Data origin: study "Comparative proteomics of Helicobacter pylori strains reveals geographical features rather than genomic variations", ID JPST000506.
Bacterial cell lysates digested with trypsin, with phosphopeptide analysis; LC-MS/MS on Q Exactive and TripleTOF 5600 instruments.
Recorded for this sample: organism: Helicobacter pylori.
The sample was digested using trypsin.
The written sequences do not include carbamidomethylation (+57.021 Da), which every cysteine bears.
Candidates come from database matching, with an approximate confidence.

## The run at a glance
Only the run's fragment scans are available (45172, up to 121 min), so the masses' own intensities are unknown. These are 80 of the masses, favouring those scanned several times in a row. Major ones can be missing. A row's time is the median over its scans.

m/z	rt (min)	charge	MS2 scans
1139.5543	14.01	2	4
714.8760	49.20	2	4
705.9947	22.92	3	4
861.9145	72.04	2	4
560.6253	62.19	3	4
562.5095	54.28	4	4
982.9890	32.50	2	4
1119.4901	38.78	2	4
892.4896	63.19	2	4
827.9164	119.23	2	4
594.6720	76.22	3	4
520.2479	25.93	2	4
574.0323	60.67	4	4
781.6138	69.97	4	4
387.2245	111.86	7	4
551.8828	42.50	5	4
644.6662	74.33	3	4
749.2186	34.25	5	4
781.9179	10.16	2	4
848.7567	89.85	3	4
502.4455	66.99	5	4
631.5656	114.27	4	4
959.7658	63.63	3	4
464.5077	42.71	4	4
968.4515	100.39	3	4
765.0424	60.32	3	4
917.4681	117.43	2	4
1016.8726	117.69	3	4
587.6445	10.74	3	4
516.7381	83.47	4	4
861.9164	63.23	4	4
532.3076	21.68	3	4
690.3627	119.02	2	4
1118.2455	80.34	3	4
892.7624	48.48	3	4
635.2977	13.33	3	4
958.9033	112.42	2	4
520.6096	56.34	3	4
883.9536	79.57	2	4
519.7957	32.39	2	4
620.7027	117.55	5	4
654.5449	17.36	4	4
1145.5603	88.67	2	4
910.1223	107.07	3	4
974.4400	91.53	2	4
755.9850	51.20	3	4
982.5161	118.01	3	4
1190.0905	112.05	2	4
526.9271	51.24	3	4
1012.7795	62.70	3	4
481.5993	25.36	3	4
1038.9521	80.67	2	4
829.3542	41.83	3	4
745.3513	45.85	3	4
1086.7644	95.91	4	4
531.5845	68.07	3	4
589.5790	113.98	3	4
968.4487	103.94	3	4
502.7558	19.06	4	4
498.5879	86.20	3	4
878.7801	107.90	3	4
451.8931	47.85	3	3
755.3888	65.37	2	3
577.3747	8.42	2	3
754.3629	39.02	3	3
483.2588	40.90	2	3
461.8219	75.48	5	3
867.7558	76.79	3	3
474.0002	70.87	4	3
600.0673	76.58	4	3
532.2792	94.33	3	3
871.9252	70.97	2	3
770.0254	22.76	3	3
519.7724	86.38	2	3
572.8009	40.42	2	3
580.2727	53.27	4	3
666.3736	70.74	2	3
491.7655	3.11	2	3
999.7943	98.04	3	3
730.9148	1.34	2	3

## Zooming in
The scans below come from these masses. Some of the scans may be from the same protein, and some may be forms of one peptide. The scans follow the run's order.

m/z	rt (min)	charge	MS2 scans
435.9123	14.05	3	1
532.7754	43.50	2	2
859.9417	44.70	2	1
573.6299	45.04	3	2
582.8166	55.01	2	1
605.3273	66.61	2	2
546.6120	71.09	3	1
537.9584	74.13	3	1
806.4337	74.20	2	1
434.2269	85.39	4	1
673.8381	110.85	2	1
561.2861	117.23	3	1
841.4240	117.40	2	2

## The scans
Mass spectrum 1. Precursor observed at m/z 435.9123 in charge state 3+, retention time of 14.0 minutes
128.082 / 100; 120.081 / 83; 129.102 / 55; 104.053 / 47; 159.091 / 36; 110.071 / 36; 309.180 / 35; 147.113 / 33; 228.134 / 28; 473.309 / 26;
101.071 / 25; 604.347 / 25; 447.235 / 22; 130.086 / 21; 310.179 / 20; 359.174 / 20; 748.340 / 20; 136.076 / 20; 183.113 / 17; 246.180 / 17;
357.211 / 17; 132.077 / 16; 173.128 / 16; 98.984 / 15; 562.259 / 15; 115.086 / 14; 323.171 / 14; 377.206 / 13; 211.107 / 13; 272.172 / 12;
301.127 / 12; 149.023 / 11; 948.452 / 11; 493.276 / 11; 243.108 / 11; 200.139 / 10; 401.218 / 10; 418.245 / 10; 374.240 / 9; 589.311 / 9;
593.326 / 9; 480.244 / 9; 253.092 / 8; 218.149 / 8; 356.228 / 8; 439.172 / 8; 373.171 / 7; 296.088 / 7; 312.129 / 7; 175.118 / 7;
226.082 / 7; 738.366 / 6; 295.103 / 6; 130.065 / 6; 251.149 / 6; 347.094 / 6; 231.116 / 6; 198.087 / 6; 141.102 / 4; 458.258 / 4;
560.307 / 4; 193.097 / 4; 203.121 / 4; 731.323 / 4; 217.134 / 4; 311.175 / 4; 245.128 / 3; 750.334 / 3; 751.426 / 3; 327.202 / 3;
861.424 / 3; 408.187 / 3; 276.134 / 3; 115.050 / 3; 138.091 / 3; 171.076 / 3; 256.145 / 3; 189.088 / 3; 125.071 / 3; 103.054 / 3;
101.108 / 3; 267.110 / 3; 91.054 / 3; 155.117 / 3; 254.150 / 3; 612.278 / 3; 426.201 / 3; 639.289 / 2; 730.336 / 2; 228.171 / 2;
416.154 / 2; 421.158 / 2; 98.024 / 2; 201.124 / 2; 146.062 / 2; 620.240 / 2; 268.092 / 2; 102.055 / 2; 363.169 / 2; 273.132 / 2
Best hit: LKDTPFMVQVK
P(correct): 98%
Protein: CAG pathogenicity island protein 12 (cagT, P97245)
Fragment annotation:
m/z 101.071: immonium Q
m/z 101.108: immonium K
m/z 104.053: immonium M
m/z 120.081: immonium F
m/z 129.102: y(1)-H2O
m/z 130.086: y(1)-NH3
m/z 147.113: y(1)
m/z 228.171: y(2)-H2O
m/z 246.180: y(2)
m/z 327.202: int(VQV)
m/z 356.228: y(3)-H2O
m/z 357.211: b(3)
m/z 359.174: int(MVQ)
m/z 374.240: y(3)
m/z 458.258: b(4)
m/z 473.309: y(4)
m/z 604.347: y(5)
m/z 751.426: y(6)
Probable second peptide in the scan: LNQSLWDHYK, 3+, precursor 435.22. Ions: b(2) 228.134, y(3) 447.235, y(4) 562.259, y(5) 748.340, y(6) 861.424, y(7) 948.452

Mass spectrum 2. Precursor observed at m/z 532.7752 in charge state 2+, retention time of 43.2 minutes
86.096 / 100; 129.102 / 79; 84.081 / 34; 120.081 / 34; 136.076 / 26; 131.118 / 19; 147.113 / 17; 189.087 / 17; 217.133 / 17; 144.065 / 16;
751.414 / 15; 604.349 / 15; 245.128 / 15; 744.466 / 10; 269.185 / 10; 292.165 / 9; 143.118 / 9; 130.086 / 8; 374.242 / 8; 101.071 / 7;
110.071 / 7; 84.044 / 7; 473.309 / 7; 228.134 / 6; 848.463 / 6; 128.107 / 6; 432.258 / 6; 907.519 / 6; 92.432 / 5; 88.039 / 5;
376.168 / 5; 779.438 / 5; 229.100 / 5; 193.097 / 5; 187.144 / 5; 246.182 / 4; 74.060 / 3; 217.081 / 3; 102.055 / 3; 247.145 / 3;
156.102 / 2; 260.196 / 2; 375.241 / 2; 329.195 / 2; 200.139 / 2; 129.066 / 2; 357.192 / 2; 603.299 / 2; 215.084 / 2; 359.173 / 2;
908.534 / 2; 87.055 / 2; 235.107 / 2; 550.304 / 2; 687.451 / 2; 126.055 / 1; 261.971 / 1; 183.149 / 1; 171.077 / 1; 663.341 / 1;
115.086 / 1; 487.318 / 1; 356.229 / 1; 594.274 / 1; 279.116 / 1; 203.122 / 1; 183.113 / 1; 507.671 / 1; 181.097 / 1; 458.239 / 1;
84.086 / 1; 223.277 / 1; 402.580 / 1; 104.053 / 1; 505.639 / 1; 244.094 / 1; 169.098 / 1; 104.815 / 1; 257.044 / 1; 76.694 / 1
Compared with scan 1, the neutral mass is about 241.18 Da lighter. Shared peaks include scan 1's y(1), y(2), y(3), y(4), y(5) and y(6). Moved by the same mass: that scan's b(4) to 217.081 (b(2) here).
Best hit: DTPFMVQVK
P(correct): 99%
Protein: CAG pathogenicity island protein 12 (cagT, P97245)
Fragment annotation:
m/z 74.060: immonium T
m/z 84.044: immonium Q-NH3
m/z 84.081: immonium K-NH3
m/z 88.039: a(1)
m/z 101.071: immonium Q
m/z 104.053: immonium M
m/z 120.081: immonium F
m/z 129.102: y(1)-H2O
m/z 130.086: y(1)-NH3
m/z 147.113: y(1)
m/z 189.087: a(2)
m/z 217.081: b(2)
m/z 246.182: y(2)
m/z 356.229: y(3)-H2O
m/z 359.173: int(MVQ)
m/z 374.242: y(3)
m/z 376.168: int(PFM)
m/z 473.309: y(4)
m/z 603.299: int(PFMVQ)
m/z 604.349: y(5)
m/z 751.414: y(6)
m/z 848.463: y(7)

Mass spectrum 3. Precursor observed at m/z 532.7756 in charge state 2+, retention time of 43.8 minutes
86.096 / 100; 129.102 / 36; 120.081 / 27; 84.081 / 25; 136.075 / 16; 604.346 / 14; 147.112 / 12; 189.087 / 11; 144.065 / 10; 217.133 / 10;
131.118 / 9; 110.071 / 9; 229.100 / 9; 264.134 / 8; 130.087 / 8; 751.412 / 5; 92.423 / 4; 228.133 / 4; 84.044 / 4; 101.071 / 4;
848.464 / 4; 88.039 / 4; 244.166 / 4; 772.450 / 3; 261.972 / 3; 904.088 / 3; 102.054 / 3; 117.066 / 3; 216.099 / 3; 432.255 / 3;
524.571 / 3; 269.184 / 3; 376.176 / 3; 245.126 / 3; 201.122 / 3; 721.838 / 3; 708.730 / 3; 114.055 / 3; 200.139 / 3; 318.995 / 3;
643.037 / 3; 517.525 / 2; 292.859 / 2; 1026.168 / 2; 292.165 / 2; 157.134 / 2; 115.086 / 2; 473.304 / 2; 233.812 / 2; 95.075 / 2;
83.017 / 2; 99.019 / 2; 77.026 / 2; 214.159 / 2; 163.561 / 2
Same precursor as scan 2. Shared peaks include scan 2's y(1), y(4), y(5), y(6) and y(7).
Best hit: DTPFMVQVK
P(correct): 99%
Protein: CAG pathogenicity island protein 12 (cagT, P97245)
Fragment annotation:
m/z 84.044: immonium Q-NH3
m/z 84.081: immonium K-NH3
m/z 88.039: a(1)
m/z 101.071: immonium Q
m/z 120.081: immonium F
m/z 129.102: y(1)-H2O
m/z 130.087: y(1)-NH3
m/z 147.112: y(1)
m/z 189.087: a(2)
m/z 473.304: y(4)
m/z 604.346: y(5)
m/z 751.412: y(6)
m/z 848.464: y(7)

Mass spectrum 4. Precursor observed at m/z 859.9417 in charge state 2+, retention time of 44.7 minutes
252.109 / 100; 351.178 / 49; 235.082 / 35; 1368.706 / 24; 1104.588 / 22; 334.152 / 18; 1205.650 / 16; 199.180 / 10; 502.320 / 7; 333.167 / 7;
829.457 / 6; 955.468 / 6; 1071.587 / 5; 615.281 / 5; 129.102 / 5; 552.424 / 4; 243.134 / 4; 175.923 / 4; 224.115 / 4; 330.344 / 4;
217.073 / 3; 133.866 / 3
Best hit: NHVYTPVYNELIEK
P(correct): 90%
Protein: CAG pathogenicity island protein 12 (cagT, P97245)
Fragment annotation:
m/z 129.102: y(1)-H2O
m/z 224.115: a(2)
m/z 235.082: b(2)-NH3
m/z 243.134: int(EL)
m/z 252.109: b(2)
m/z 333.167: b(3)-H2O
m/z 334.152: b(3)-NH3
m/z 351.178: b(3)
m/z 502.320: y(4)
m/z 615.281: b(5)
m/z 1104.588: y(9)
m/z 1205.650: y(10)
m/z 1368.706: y(11)

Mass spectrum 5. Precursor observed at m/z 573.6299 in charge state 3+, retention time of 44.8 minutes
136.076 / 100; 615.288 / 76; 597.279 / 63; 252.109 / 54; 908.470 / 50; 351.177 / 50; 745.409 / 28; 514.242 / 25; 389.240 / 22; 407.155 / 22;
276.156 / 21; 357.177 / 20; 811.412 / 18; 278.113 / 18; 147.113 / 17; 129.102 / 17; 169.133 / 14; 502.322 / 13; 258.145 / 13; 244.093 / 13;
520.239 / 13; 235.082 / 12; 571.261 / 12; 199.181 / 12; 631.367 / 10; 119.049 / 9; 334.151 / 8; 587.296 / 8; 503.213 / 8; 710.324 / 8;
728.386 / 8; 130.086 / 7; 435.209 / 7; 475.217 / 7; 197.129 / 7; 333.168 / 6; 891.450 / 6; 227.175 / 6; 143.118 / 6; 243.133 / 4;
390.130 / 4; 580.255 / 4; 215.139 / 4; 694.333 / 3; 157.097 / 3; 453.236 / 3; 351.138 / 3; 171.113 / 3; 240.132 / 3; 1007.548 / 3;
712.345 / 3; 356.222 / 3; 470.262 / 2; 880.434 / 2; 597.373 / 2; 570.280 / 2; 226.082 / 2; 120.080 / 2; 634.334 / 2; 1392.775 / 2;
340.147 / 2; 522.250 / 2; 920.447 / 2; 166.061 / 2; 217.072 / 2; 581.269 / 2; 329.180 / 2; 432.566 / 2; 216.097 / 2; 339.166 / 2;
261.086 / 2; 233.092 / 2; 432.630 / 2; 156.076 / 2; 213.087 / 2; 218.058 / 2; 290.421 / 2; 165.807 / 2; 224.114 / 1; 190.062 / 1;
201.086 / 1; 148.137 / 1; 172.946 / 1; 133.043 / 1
The same neutral mass as scan 4, at another charge and at about the same time. Recurring here: that scan's b(2), b(3), b(5) and y(4).
Best hit: NHVYTPVYNELIEK
P(correct): 99%
Protein: CAG pathogenicity island protein 12 (cagT, P97245)
Fragment annotation:
m/z 129.102: y(1)-H2O
m/z 130.086: y(1)-NH3
m/z 136.076: immonium Y
m/z 147.113: y(1)
m/z 169.133: int(PV-CO)
m/z 197.129: int(PV)
m/z 199.181: int(LI-CO)
m/z 215.139: int(EL-CO)
m/z 216.097: int(NE-CO)
m/z 224.114: a(2)
m/z 226.082: int(NE-H2O)
m/z 227.175: int(LI)
m/z 235.082: b(2)-NH3
m/z 243.133: int(EL)
m/z 244.093: int(NE)
m/z 252.109: b(2)
m/z 258.145: y(2)-H2O
m/z 276.156: y(2)
m/z 278.113: int(YN)
m/z 333.168: b(3)-H2O
m/z 334.151: b(3)-NH3
m/z 339.166: int(NEL-H2O)
m/z 351.177: b(3)
m/z 357.177: int(NEL)
m/z 389.240: y(3)
m/z 407.155: int(YNE)
m/z 470.262: int(NELI)
m/z 502.322: y(4)
m/z 514.242: b(4)
m/z 520.239: int(YNEL)
m/z 587.296: a(5)
m/z 597.279: b(5)-H2O
m/z 615.288: b(5)
m/z 631.367: y(5)
m/z 694.333: b(6)-H2O
m/z 712.345: b(6)
m/z 728.386: y(6)-NH3
m/z 745.409: y(6)
m/z 811.412: b(7)
m/z 891.450: y(7)-NH3
m/z 908.470: y(7)
m/z 1007.548: y(8)

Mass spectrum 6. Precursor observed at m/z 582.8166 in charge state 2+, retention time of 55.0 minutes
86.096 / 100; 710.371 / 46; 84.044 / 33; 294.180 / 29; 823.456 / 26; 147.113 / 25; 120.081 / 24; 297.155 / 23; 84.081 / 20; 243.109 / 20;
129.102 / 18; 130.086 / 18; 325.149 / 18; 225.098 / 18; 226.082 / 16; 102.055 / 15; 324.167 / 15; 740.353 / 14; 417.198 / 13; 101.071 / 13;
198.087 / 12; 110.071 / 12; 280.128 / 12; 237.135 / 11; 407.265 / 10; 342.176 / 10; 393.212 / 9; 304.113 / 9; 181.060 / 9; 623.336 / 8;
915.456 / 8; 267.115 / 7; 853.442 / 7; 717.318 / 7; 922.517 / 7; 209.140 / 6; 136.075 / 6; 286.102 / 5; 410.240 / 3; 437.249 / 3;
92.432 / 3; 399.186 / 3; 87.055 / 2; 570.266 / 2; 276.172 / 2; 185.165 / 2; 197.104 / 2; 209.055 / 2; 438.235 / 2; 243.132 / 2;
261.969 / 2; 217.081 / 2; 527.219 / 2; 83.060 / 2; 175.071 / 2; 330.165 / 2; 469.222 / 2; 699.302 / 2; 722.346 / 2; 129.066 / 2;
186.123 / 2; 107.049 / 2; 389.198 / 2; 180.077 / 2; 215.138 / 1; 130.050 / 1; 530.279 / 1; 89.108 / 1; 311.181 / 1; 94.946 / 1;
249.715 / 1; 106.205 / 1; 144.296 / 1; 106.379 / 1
Best hit: QNVISSEIFK
P(correct): 99%
Protein: CAG pathogenicity island protein 12 (cagT, P97245)
Fragment annotation:
m/z 84.044: immonium E-H2O
m/z 84.081: immonium K-NH3
m/z 86.096: immonium L/I
m/z 87.055: immonium N
m/z 101.071: a(1)
m/z 102.055: immonium E
m/z 120.081: immonium F
m/z 129.102: y(1)-H2O
m/z 130.086: y(1)-NH3
m/z 147.113: y(1)
m/z 175.071: int(SS)
m/z 215.138: int(EI-CO)
m/z 217.081: int(SE)
m/z 225.098: b(2)-H2O
m/z 226.082: b(2)-NH3
m/z 243.109: b(2)
m/z 243.132: int(EI)
m/z 276.172: y(2)-H2O
m/z 286.102: int(SSE-H2O)
m/z 294.180: y(2)
m/z 304.113: int(SSE)
m/z 324.167: b(3)-H2O
m/z 325.149: b(3)-NH3
m/z 330.165: int(SEI)
m/z 342.176: b(3)
m/z 407.265: y(3)
m/z 417.198: int(ISSE)
m/z 437.249: b(4)-H2O
m/z 438.235: b(4)-NH3
m/z 623.336: y(5)
m/z 710.371: y(6)
m/z 740.353: b(7)-H2O
m/z 823.456: y(7)
m/z 853.442: b(8)-H2O
m/z 922.517: y(8)

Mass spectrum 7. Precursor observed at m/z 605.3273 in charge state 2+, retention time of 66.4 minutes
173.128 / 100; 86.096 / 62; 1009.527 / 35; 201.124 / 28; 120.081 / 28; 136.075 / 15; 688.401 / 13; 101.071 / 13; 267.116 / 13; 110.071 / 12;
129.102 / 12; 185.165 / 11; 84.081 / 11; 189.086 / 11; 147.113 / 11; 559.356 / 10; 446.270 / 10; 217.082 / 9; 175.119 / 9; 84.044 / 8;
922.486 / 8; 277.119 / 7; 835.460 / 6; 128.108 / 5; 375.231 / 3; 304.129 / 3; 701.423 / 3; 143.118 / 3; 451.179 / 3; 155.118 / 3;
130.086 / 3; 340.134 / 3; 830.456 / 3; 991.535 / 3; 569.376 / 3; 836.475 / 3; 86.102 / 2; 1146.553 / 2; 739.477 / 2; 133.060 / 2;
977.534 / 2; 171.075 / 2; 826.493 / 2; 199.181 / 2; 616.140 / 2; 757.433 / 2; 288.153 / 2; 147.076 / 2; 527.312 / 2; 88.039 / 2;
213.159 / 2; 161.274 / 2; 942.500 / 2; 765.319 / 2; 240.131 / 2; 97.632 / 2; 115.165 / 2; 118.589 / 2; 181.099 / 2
Best hit: TVSSFEIASLR
P(correct): 99%
Protein: Aspartate carbamoyltransferase catalytic subunit (pyrB, O25716)
Fragment annotation:
m/z 84.044: immonium E-H2O
m/z 86.096: immonium L/I
m/z 120.081: immonium F
m/z 173.128: a(2)
m/z 175.119: y(1)
m/z 201.124: b(2)
m/z 277.119: int(FE)
m/z 288.153: b(3)
m/z 375.231: y(3)
m/z 446.270: y(4)
m/z 451.179: int(SSFE)
m/z 559.356: y(5)
m/z 688.401: y(6)
m/z 835.460: y(7)
m/z 922.486: y(8)
m/z 991.535: y(9)-H2O
m/z 1009.527: y(9)

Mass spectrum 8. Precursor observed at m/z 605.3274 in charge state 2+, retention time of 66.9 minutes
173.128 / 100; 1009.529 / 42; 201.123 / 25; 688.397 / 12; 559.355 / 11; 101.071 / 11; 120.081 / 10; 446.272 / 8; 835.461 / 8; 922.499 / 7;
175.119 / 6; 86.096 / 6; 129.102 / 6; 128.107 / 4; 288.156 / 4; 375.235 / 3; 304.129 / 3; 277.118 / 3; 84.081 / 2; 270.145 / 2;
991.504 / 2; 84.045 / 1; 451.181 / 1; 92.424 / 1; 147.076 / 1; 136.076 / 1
The same precursor as scan 7. The peaks in common include scan 7's y(1), y(3), y(4), y(5), y(6), y(7), y(8) and y(9).
Best hit: TVSSFEIASLR
P(correct): 99%
Protein: Aspartate carbamoyltransferase catalytic subunit (pyrB, O25716)
Fragment annotation:
m/z 84.045: immonium E-H2O
m/z 86.096: immonium L/I
m/z 120.081: immonium F
m/z 173.128: a(2)
m/z 175.119: y(1)
m/z 201.123: b(2)
m/z 270.145: b(3)-H2O
m/z 277.118: int(FE)
m/z 288.156: b(3)
m/z 375.235: y(3)
m/z 446.272: y(4)
m/z 451.181: int(SSFE)
m/z 559.355: y(5)
m/z 688.397: y(6)
m/z 835.461: y(7)
m/z 922.499: y(8)
m/z 1009.529: y(9)

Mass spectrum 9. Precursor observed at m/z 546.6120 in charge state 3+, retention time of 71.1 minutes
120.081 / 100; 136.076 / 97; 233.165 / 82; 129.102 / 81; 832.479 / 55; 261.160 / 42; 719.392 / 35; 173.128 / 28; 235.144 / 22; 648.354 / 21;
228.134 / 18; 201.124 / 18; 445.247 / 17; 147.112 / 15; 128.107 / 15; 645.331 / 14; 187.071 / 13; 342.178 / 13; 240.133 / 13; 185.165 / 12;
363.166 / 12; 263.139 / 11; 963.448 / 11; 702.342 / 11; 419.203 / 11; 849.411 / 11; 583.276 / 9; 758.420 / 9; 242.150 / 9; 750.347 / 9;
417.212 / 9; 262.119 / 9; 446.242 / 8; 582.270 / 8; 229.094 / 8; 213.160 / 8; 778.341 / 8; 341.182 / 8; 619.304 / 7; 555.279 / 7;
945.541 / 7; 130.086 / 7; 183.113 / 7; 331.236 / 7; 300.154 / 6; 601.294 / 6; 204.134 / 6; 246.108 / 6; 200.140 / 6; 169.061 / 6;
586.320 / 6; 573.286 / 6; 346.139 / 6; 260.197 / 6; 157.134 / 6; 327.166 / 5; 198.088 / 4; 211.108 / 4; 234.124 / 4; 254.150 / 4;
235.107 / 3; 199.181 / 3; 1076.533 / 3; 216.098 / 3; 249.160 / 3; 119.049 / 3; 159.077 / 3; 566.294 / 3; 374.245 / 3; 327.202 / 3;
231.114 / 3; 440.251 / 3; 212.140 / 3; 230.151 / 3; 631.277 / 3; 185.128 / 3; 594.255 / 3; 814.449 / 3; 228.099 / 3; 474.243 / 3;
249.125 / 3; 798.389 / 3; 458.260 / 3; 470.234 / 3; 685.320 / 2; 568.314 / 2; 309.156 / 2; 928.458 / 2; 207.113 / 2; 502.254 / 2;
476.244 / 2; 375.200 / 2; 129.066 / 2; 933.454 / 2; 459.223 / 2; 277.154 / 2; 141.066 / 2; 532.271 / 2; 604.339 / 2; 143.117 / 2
Best hit: EGLYVLNVMSSPGSGK
P(correct): 75%
Fragment annotation:
m/z 129.102: y(1)-H2O
m/z 130.086: y(1)-NH3
m/z 136.076: immonium Y
m/z 147.112: y(1)
m/z 159.077: a(2)
m/z 169.061: b(2)-H2O
m/z 187.071: b(2)
m/z 204.134: y(2)
m/z 300.154: b(3)
m/z 532.271: y(6)
m/z 601.294: y(7)-H2O
m/z 619.304: y(7)
m/z 750.347: y(8)
m/z 849.411: y(9)
m/z 963.448: y(10)
m/z 1076.533: y(11)

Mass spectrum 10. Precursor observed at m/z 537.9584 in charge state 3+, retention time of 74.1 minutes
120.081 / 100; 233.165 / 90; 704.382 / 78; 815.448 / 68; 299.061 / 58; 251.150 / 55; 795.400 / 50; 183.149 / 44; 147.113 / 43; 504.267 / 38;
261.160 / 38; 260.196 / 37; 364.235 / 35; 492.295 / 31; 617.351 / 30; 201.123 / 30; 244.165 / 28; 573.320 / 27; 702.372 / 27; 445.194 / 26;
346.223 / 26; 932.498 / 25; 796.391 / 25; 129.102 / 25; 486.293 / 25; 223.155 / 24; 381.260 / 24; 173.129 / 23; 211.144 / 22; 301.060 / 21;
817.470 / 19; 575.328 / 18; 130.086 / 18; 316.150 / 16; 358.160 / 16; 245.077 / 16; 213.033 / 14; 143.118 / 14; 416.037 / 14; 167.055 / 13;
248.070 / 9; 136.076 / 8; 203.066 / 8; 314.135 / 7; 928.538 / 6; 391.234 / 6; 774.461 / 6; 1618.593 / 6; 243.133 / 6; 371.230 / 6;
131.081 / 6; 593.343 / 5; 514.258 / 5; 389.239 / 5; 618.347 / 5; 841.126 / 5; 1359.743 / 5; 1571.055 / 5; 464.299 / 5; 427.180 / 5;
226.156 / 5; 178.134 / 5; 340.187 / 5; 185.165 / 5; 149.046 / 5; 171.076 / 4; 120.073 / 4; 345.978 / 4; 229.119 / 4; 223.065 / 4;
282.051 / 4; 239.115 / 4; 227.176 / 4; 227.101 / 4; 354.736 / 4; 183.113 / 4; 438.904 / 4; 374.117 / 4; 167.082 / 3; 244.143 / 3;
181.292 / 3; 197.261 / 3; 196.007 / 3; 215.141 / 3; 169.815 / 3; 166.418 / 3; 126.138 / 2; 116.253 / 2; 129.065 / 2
Best hit: HLLQTSDLSLDEIK
P(correct): 99%
Protein: Aspartate carbamoyltransferase catalytic subunit (pyrB, O25716)
Fragment annotation:
m/z 129.102: y(1)-H2O
m/z 130.086: y(1)-NH3
m/z 147.113: y(1)
m/z 223.155: a(2)
m/z 251.150: b(2)
m/z 260.196: y(2)
m/z 316.150: int(SDL)
m/z 346.223: b(3)-H2O
m/z 358.160: int(LDE)
m/z 364.235: b(3)
m/z 371.230: y(3)-H2O
m/z 389.239: y(3)
m/z 445.194: int(SLDE)
m/z 464.299: a(4)
m/z 492.295: b(4)
m/z 504.267: y(4)
m/z 575.328: b(5)-H2O
m/z 593.343: b(5)
m/z 617.351: y(5)
m/z 704.382: y(6)
m/z 795.400: b(7)
m/z 817.470: y(7)
m/z 932.498: y(8)

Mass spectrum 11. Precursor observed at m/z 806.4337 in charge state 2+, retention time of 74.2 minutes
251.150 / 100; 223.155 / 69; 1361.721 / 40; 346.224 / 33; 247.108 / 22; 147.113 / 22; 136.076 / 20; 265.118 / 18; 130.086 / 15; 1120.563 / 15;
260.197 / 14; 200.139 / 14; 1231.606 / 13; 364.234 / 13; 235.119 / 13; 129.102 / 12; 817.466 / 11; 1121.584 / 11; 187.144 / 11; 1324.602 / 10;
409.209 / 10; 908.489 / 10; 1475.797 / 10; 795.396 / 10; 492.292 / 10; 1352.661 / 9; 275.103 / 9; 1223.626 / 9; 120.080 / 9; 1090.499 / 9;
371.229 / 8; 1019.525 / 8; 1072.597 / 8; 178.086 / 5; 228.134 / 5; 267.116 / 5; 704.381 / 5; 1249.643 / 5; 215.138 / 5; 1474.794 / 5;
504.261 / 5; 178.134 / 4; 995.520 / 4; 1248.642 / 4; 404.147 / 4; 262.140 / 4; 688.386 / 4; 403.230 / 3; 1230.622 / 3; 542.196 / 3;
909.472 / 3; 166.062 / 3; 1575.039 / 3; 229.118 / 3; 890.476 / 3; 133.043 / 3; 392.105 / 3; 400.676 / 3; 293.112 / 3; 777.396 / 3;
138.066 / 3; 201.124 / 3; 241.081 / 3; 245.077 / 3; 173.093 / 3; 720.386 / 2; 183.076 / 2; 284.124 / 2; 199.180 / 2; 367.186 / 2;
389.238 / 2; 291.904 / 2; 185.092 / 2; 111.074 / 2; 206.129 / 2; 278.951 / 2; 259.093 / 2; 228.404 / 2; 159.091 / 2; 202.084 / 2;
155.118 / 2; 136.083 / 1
The same neutral mass as scan 10, at another charge and at about the same time. Shared peaks include that scan's b(4), b(7), y(1), y(2), y(3), y(4), y(6) and y(7).
Best hit: HLLQTSDLSLDEIK
P(correct): 99%
Protein: Aspartate carbamoyltransferase catalytic subunit (pyrB, O25716)
Fragment annotation:
m/z 129.102: y(1)-H2O
m/z 130.086: y(1)-NH3
m/z 147.113: y(1)
m/z 201.124: int(LS)
m/z 223.155: a(2)
m/z 229.118: int(DL)
m/z 245.077: int(DE)
m/z 251.150: b(2)
m/z 260.197: y(2)
m/z 346.224: b(3)-H2O
m/z 364.234: b(3)
m/z 371.229: y(3)-H2O
m/z 389.238: y(3)
m/z 492.292: b(4)
m/z 504.261: y(4)
m/z 704.381: y(6)
m/z 777.396: b(7)-H2O
m/z 795.396: b(7)
m/z 817.466: y(7)
m/z 890.476: b(8)-H2O
m/z 908.489: b(8)
m/z 995.520: b(9)
m/z 1019.525: y(9)
m/z 1120.563: y(10)
m/z 1223.626: b(11)
m/z 1230.622: y(11)-H2O
m/z 1231.606: y(11)-NH3
m/z 1248.642: y(11)
m/z 1249.643: y(11) iso1
m/z 1352.661: b(12)
m/z 1361.721: y(12)
m/z 1474.794: y(13)

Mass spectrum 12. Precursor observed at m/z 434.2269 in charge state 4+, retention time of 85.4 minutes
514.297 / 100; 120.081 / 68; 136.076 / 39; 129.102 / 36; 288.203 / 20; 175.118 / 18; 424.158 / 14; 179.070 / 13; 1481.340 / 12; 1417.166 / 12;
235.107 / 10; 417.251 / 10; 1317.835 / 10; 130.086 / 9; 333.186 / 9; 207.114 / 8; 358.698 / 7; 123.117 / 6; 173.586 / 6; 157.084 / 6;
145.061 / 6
Best hit: unknown

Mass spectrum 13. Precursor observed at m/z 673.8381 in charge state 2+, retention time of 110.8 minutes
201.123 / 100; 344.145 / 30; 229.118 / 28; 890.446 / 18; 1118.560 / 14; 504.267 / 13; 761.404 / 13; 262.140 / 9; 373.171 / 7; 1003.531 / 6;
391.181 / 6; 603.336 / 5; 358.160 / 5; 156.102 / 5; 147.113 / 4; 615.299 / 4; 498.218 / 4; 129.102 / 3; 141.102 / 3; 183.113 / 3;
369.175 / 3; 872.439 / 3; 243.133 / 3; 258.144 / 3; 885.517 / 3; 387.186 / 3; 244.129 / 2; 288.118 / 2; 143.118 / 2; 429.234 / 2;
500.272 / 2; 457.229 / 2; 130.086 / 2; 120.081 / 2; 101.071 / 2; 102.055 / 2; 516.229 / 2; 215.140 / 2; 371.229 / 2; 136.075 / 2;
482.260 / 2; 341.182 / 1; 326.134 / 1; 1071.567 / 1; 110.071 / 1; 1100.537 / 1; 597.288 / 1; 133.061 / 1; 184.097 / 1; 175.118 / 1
Best hit: DIDIESAVLEDK
P(correct): 99%
Protein: a variant or close relative of Aspartate carbamoyltransferase catalytic subunit (pyrB, O25716)
Fragment annotation:
m/z 102.055: immonium E
m/z 129.102: y(1)-H2O
m/z 130.086: y(1)-NH3
m/z 147.113: y(1)
m/z 201.123: a(2)
m/z 215.140: int(IE-CO)
m/z 229.118: b(2)
m/z 243.133: int(IE)
m/z 244.129: y(2)-H2O
m/z 258.144: int(SAV)
m/z 262.140: y(2)
m/z 288.118: int(ESA)
m/z 326.134: b(3)-H2O
m/z 344.145: b(3)
m/z 358.160: int(DIE)
m/z 371.229: int(SAVL)
m/z 373.171: y(3)-H2O
m/z 387.186: int(ESAV)
m/z 391.181: y(3)
m/z 429.234: a(4)
m/z 457.229: b(4)
m/z 504.267: y(4)
m/z 603.336: y(5)
m/z 761.404: y(7)
m/z 872.439: y(8)-H2O
m/z 890.446: y(8)
m/z 1003.531: y(9)
m/z 1118.560: y(10)

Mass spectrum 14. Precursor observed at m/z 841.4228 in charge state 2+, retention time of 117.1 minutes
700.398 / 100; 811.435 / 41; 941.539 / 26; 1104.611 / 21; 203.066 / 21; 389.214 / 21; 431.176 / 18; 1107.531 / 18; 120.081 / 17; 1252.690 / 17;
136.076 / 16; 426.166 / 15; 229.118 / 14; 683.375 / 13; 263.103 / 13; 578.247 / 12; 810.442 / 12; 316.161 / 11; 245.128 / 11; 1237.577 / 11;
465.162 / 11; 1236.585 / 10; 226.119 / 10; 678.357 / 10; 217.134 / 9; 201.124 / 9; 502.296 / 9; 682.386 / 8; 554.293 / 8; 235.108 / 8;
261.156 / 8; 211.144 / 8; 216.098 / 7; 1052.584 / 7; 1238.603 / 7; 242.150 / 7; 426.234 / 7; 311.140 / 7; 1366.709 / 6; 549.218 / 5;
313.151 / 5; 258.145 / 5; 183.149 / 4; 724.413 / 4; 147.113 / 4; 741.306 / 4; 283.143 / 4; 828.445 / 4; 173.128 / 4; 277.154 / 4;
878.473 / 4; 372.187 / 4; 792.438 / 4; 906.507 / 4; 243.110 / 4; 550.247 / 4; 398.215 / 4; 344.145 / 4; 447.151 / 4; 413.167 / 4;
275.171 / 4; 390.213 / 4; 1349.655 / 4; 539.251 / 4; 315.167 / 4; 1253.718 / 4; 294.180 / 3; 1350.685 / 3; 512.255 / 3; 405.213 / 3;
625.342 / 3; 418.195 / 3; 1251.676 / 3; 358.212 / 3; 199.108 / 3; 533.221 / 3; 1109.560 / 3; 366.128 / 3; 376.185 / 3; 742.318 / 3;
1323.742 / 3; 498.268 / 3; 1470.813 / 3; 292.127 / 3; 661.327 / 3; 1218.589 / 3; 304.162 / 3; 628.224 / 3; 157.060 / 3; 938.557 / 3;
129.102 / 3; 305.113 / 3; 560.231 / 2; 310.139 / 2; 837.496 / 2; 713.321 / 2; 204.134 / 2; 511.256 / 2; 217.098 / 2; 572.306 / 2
Best hit: SDIDFYLQPTLNQK
P(correct): 99%
Protein: CAG pathogenicity island protein 12 (cagT, P97245)
Fragment annotation:
m/z 120.081: immonium F
m/z 129.102: y(1)-H2O
m/z 136.076: immonium Y
m/z 147.113: y(1)
m/z 199.108: int(PT)
m/z 201.124: int(DI-CO)
m/z 203.066: b(2)
m/z 226.119: int(QP)
m/z 229.118: int(DI)
m/z 235.108: int(DF-CO)
m/z 242.150: int(LQ)
m/z 243.110: int(NQ)
m/z 258.145: y(2)-NH3
m/z 263.103: int(DF)
m/z 275.171: y(2)
m/z 277.154: int(YL)
m/z 283.143: int(FY-CO)
m/z 311.140: int(FY)
m/z 344.145: int(DID)
m/z 372.187: y(3)-NH3
m/z 376.185: int(IDF)
m/z 389.214: y(3)
m/z 405.213: int(YLQ)
m/z 413.167: b(4)-H2O
m/z 426.166: int(DFY)
m/z 426.234: int(PTLN)
m/z 431.176: b(4)
m/z 502.296: y(4)
m/z 539.251: int(IDFY)
m/z 550.247: a(5)
m/z 554.293: int(PTLNQ)
m/z 560.231: b(5)-H2O
m/z 578.247: b(5)
m/z 682.386: y(6)-H2O
m/z 683.375: y(6)-NH3
m/z 700.398: y(6)
m/z 741.306: b(6)
m/z 810.442: y(7)-H2O
m/z 811.435: y(7)-NH3
m/z 828.445: y(7)
m/z 941.539: y(8)
m/z 1104.611: y(9)
m/z 1251.676: y(10)
m/z 1349.655: y(11)-NH3
m/z 1366.709: y(11)
Probable second peptide in the scan: LPFASLNTIVLNHNK, 2+, precursor 840.98. Ions: b(2) 211.144, y(2) 261.156, b(3) 358.212, y(3) 398.215, y(4) 512.255, y(5) 625.342, y(6) 724.413, y(7) 837.496, y(9) 1052.584, y(12) 1323.742, y(13) 1470.813

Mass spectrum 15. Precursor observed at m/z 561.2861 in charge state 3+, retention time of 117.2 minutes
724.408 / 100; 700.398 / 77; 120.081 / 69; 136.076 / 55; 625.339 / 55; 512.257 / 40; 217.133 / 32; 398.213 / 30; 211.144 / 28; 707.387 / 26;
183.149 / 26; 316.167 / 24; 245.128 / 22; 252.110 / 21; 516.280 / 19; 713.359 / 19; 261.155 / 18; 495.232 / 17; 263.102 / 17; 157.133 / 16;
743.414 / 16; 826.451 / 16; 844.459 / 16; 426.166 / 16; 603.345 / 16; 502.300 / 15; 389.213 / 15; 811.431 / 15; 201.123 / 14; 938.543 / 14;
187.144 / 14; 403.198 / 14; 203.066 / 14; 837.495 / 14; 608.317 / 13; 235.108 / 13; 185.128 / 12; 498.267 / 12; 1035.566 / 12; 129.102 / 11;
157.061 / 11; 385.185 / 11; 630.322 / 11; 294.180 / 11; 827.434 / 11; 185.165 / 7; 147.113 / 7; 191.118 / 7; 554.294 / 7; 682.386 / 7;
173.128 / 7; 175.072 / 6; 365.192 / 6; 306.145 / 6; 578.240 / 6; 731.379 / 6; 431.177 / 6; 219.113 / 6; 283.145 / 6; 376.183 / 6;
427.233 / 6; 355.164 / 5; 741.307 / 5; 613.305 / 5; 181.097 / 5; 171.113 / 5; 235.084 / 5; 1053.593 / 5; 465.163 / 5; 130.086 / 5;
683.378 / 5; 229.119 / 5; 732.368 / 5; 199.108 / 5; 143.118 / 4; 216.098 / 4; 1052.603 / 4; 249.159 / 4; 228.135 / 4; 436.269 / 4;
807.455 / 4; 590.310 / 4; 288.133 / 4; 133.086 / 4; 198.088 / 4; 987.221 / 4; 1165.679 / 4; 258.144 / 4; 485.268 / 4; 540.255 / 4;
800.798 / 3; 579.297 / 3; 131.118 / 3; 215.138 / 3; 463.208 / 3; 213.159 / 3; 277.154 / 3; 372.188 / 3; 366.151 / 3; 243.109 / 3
Same neutral mass as scan 14, in a different charge state and at about the same time. Shared peaks include scan 14's b(2), b(4), b(5), b(6), y(1), y(3), y(4) and y(6).
Best hit: SDIDFYLQPTLNQK
P(correct): 99%
Protein: CAG pathogenicity island protein 12 (cagT, P97245)
Fragment annotation:
m/z 120.081: immonium F
m/z 129.102: y(1)-H2O
m/z 130.086: y(1)-NH3
m/z 136.076: immonium Y
m/z 147.113: y(1)
m/z 175.072: a(2)
m/z 203.066: b(2)
m/z 258.144: y(2)-NH3
m/z 372.188: y(3)-NH3
m/z 376.183: int(IDF)
m/z 389.213: y(3)
m/z 426.166: int(DFY)
m/z 431.177: b(4)
m/z 485.268: y(4)-NH3
m/z 502.300: y(4)
m/z 554.294: int(PTLNQ)
m/z 578.240: b(5)
m/z 603.345: y(5)
m/z 682.386: y(6)-H2O
m/z 683.378: y(6)-NH3
m/z 700.398: y(6)
m/z 741.307: b(6)
m/z 811.431: y(7)-NH3
Probable second peptide in the scan: LPFASLNTIVLNHNK, 3+, precursor 560.99. Ions: b(2) 211.144, y(2) 261.155, y(3) 398.213, y(4) 512.257, b(5) 516.280, y(5) 625.339, y(6) 724.408, y(7) 837.495, b(8) 844.459, y(8) 938.543

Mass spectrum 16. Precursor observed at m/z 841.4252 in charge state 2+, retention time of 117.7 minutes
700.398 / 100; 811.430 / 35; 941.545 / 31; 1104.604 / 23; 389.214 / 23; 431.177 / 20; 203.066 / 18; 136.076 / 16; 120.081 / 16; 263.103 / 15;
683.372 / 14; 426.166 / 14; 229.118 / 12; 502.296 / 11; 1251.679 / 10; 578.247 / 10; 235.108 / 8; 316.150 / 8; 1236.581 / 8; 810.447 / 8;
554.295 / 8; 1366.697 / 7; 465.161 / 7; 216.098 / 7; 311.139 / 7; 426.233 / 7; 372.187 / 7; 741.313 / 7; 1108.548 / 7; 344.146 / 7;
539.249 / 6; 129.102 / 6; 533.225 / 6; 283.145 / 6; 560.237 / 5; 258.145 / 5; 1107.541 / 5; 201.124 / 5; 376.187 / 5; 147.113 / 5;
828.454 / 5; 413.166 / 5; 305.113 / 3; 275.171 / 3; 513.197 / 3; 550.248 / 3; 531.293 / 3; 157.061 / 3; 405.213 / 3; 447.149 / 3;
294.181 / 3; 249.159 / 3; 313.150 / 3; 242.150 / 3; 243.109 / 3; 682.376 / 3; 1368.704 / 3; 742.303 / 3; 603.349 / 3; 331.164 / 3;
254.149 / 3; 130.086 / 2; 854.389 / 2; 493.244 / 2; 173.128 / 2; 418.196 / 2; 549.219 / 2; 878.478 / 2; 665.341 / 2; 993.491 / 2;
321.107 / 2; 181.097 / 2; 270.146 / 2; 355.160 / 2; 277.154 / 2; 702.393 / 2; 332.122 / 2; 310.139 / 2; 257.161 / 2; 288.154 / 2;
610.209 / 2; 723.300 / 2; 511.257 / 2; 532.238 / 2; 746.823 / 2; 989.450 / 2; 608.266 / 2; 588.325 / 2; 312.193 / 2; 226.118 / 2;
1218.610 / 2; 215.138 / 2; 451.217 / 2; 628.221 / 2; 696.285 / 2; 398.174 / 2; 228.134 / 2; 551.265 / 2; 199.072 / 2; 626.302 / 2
The same neutral mass as scan 15, in a different charge state and at about the same time. Shared peaks include scan 15's b(4), b(5), b(6), y(1), y(3), y(4), y(5) and y(6).
Best hit: SDIDFYLQPTLNQK
P(correct): 99%
Protein: CAG pathogenicity island protein 12 (cagT, P97245)
Fragment annotation:
m/z 120.081: immonium F
m/z 129.102: y(1)-H2O
m/z 130.086: y(1)-NH3
m/z 136.076: immonium Y
m/z 147.113: y(1)
m/z 201.124: int(DI-CO)
m/z 203.066: b(2)
m/z 215.138: int(TL)
m/z 226.118: int(QP)
m/z 228.134: int(LN)
m/z 229.118: int(DI)
m/z 235.108: int(DF-CO)
m/z 242.150: int(LQ)
m/z 243.109: int(NQ)
m/z 249.159: int(YL-CO)
m/z 257.161: y(2)-H2O
m/z 258.145: y(2)-NH3
m/z 263.103: int(DF)
m/z 275.171: y(2)
m/z 277.154: int(YL)
m/z 283.145: int(FY-CO)
m/z 288.154: a(3)
m/z 294.181: int(PTL-H2O)
m/z 311.139: int(FY)
m/z 312.193: int(PTL)
m/z 316.150: b(3)
m/z 344.146: int(DID)
m/z 372.187: y(3)-NH3
m/z 376.187: int(IDF)
m/z 389.214: y(3)
m/z 405.213: int(YLQ)
m/z 413.166: b(4)-H2O
m/z 426.166: int(DFY)
m/z 426.233: int(PTLN)
m/z 431.177: b(4)
m/z 502.296: y(4)
m/z 539.249: int(IDFY)
m/z 550.248: a(5)
m/z 554.295: int(PTLNQ)
m/z 560.237: b(5)-H2O
m/z 578.247: b(5)
m/z 603.349: y(5)
m/z 683.372: y(6)-NH3
m/z 700.398: y(6)
m/z 723.300: b(6)-H2O
m/z 741.313: b(6)
m/z 810.447: y(7)-H2O
m/z 811.430: y(7)-NH3
m/z 828.454: y(7)
m/z 854.389: b(7)
m/z 941.545: y(8)
m/z 1104.604: y(9)
m/z 1251.679: y(10)
m/z 1366.697: y(11)

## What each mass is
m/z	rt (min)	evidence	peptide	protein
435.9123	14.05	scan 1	LKDTPFMVQVK	cagT
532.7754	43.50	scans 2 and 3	DTPFMVQVK	cagT
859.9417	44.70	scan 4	NHVYTPVYNELIEK	cagT
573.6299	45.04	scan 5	NHVYTPVYNELIEK	cagT
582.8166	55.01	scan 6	QNVISSEIFK	cagT
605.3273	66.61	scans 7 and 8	TVSSFEIASLR	pyrB
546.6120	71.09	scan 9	EGLYVLNVMSSPGSGK (uncertain)	-
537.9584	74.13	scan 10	HLLQTSDLSLDEIK	pyrB
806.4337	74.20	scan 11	HLLQTSDLSLDEIK	pyrB
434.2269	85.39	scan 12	not assigned	-
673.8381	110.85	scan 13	DIDIESAVLEDK	a variant or close relative of pyrB
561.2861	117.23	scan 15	SDIDFYLQPTLNQK	cagT
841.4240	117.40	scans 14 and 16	SDIDFYLQPTLNQK	cagT

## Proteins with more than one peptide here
- Scans 1, 2, 3, 4, 5, 6, 14, 15 and 16: 5 peptides of CAG pathogenicity island protein 12 (cagT, P97245). These scans cover residues 33-46, 56-66, 116-129 and 234-243 of its 280 residues.
- Scans 7, 8, 10, 11 and 13: 3 peptides of Aspartate carbamoyltransferase catalytic subunit (pyrB, O25716) or of its close relatives.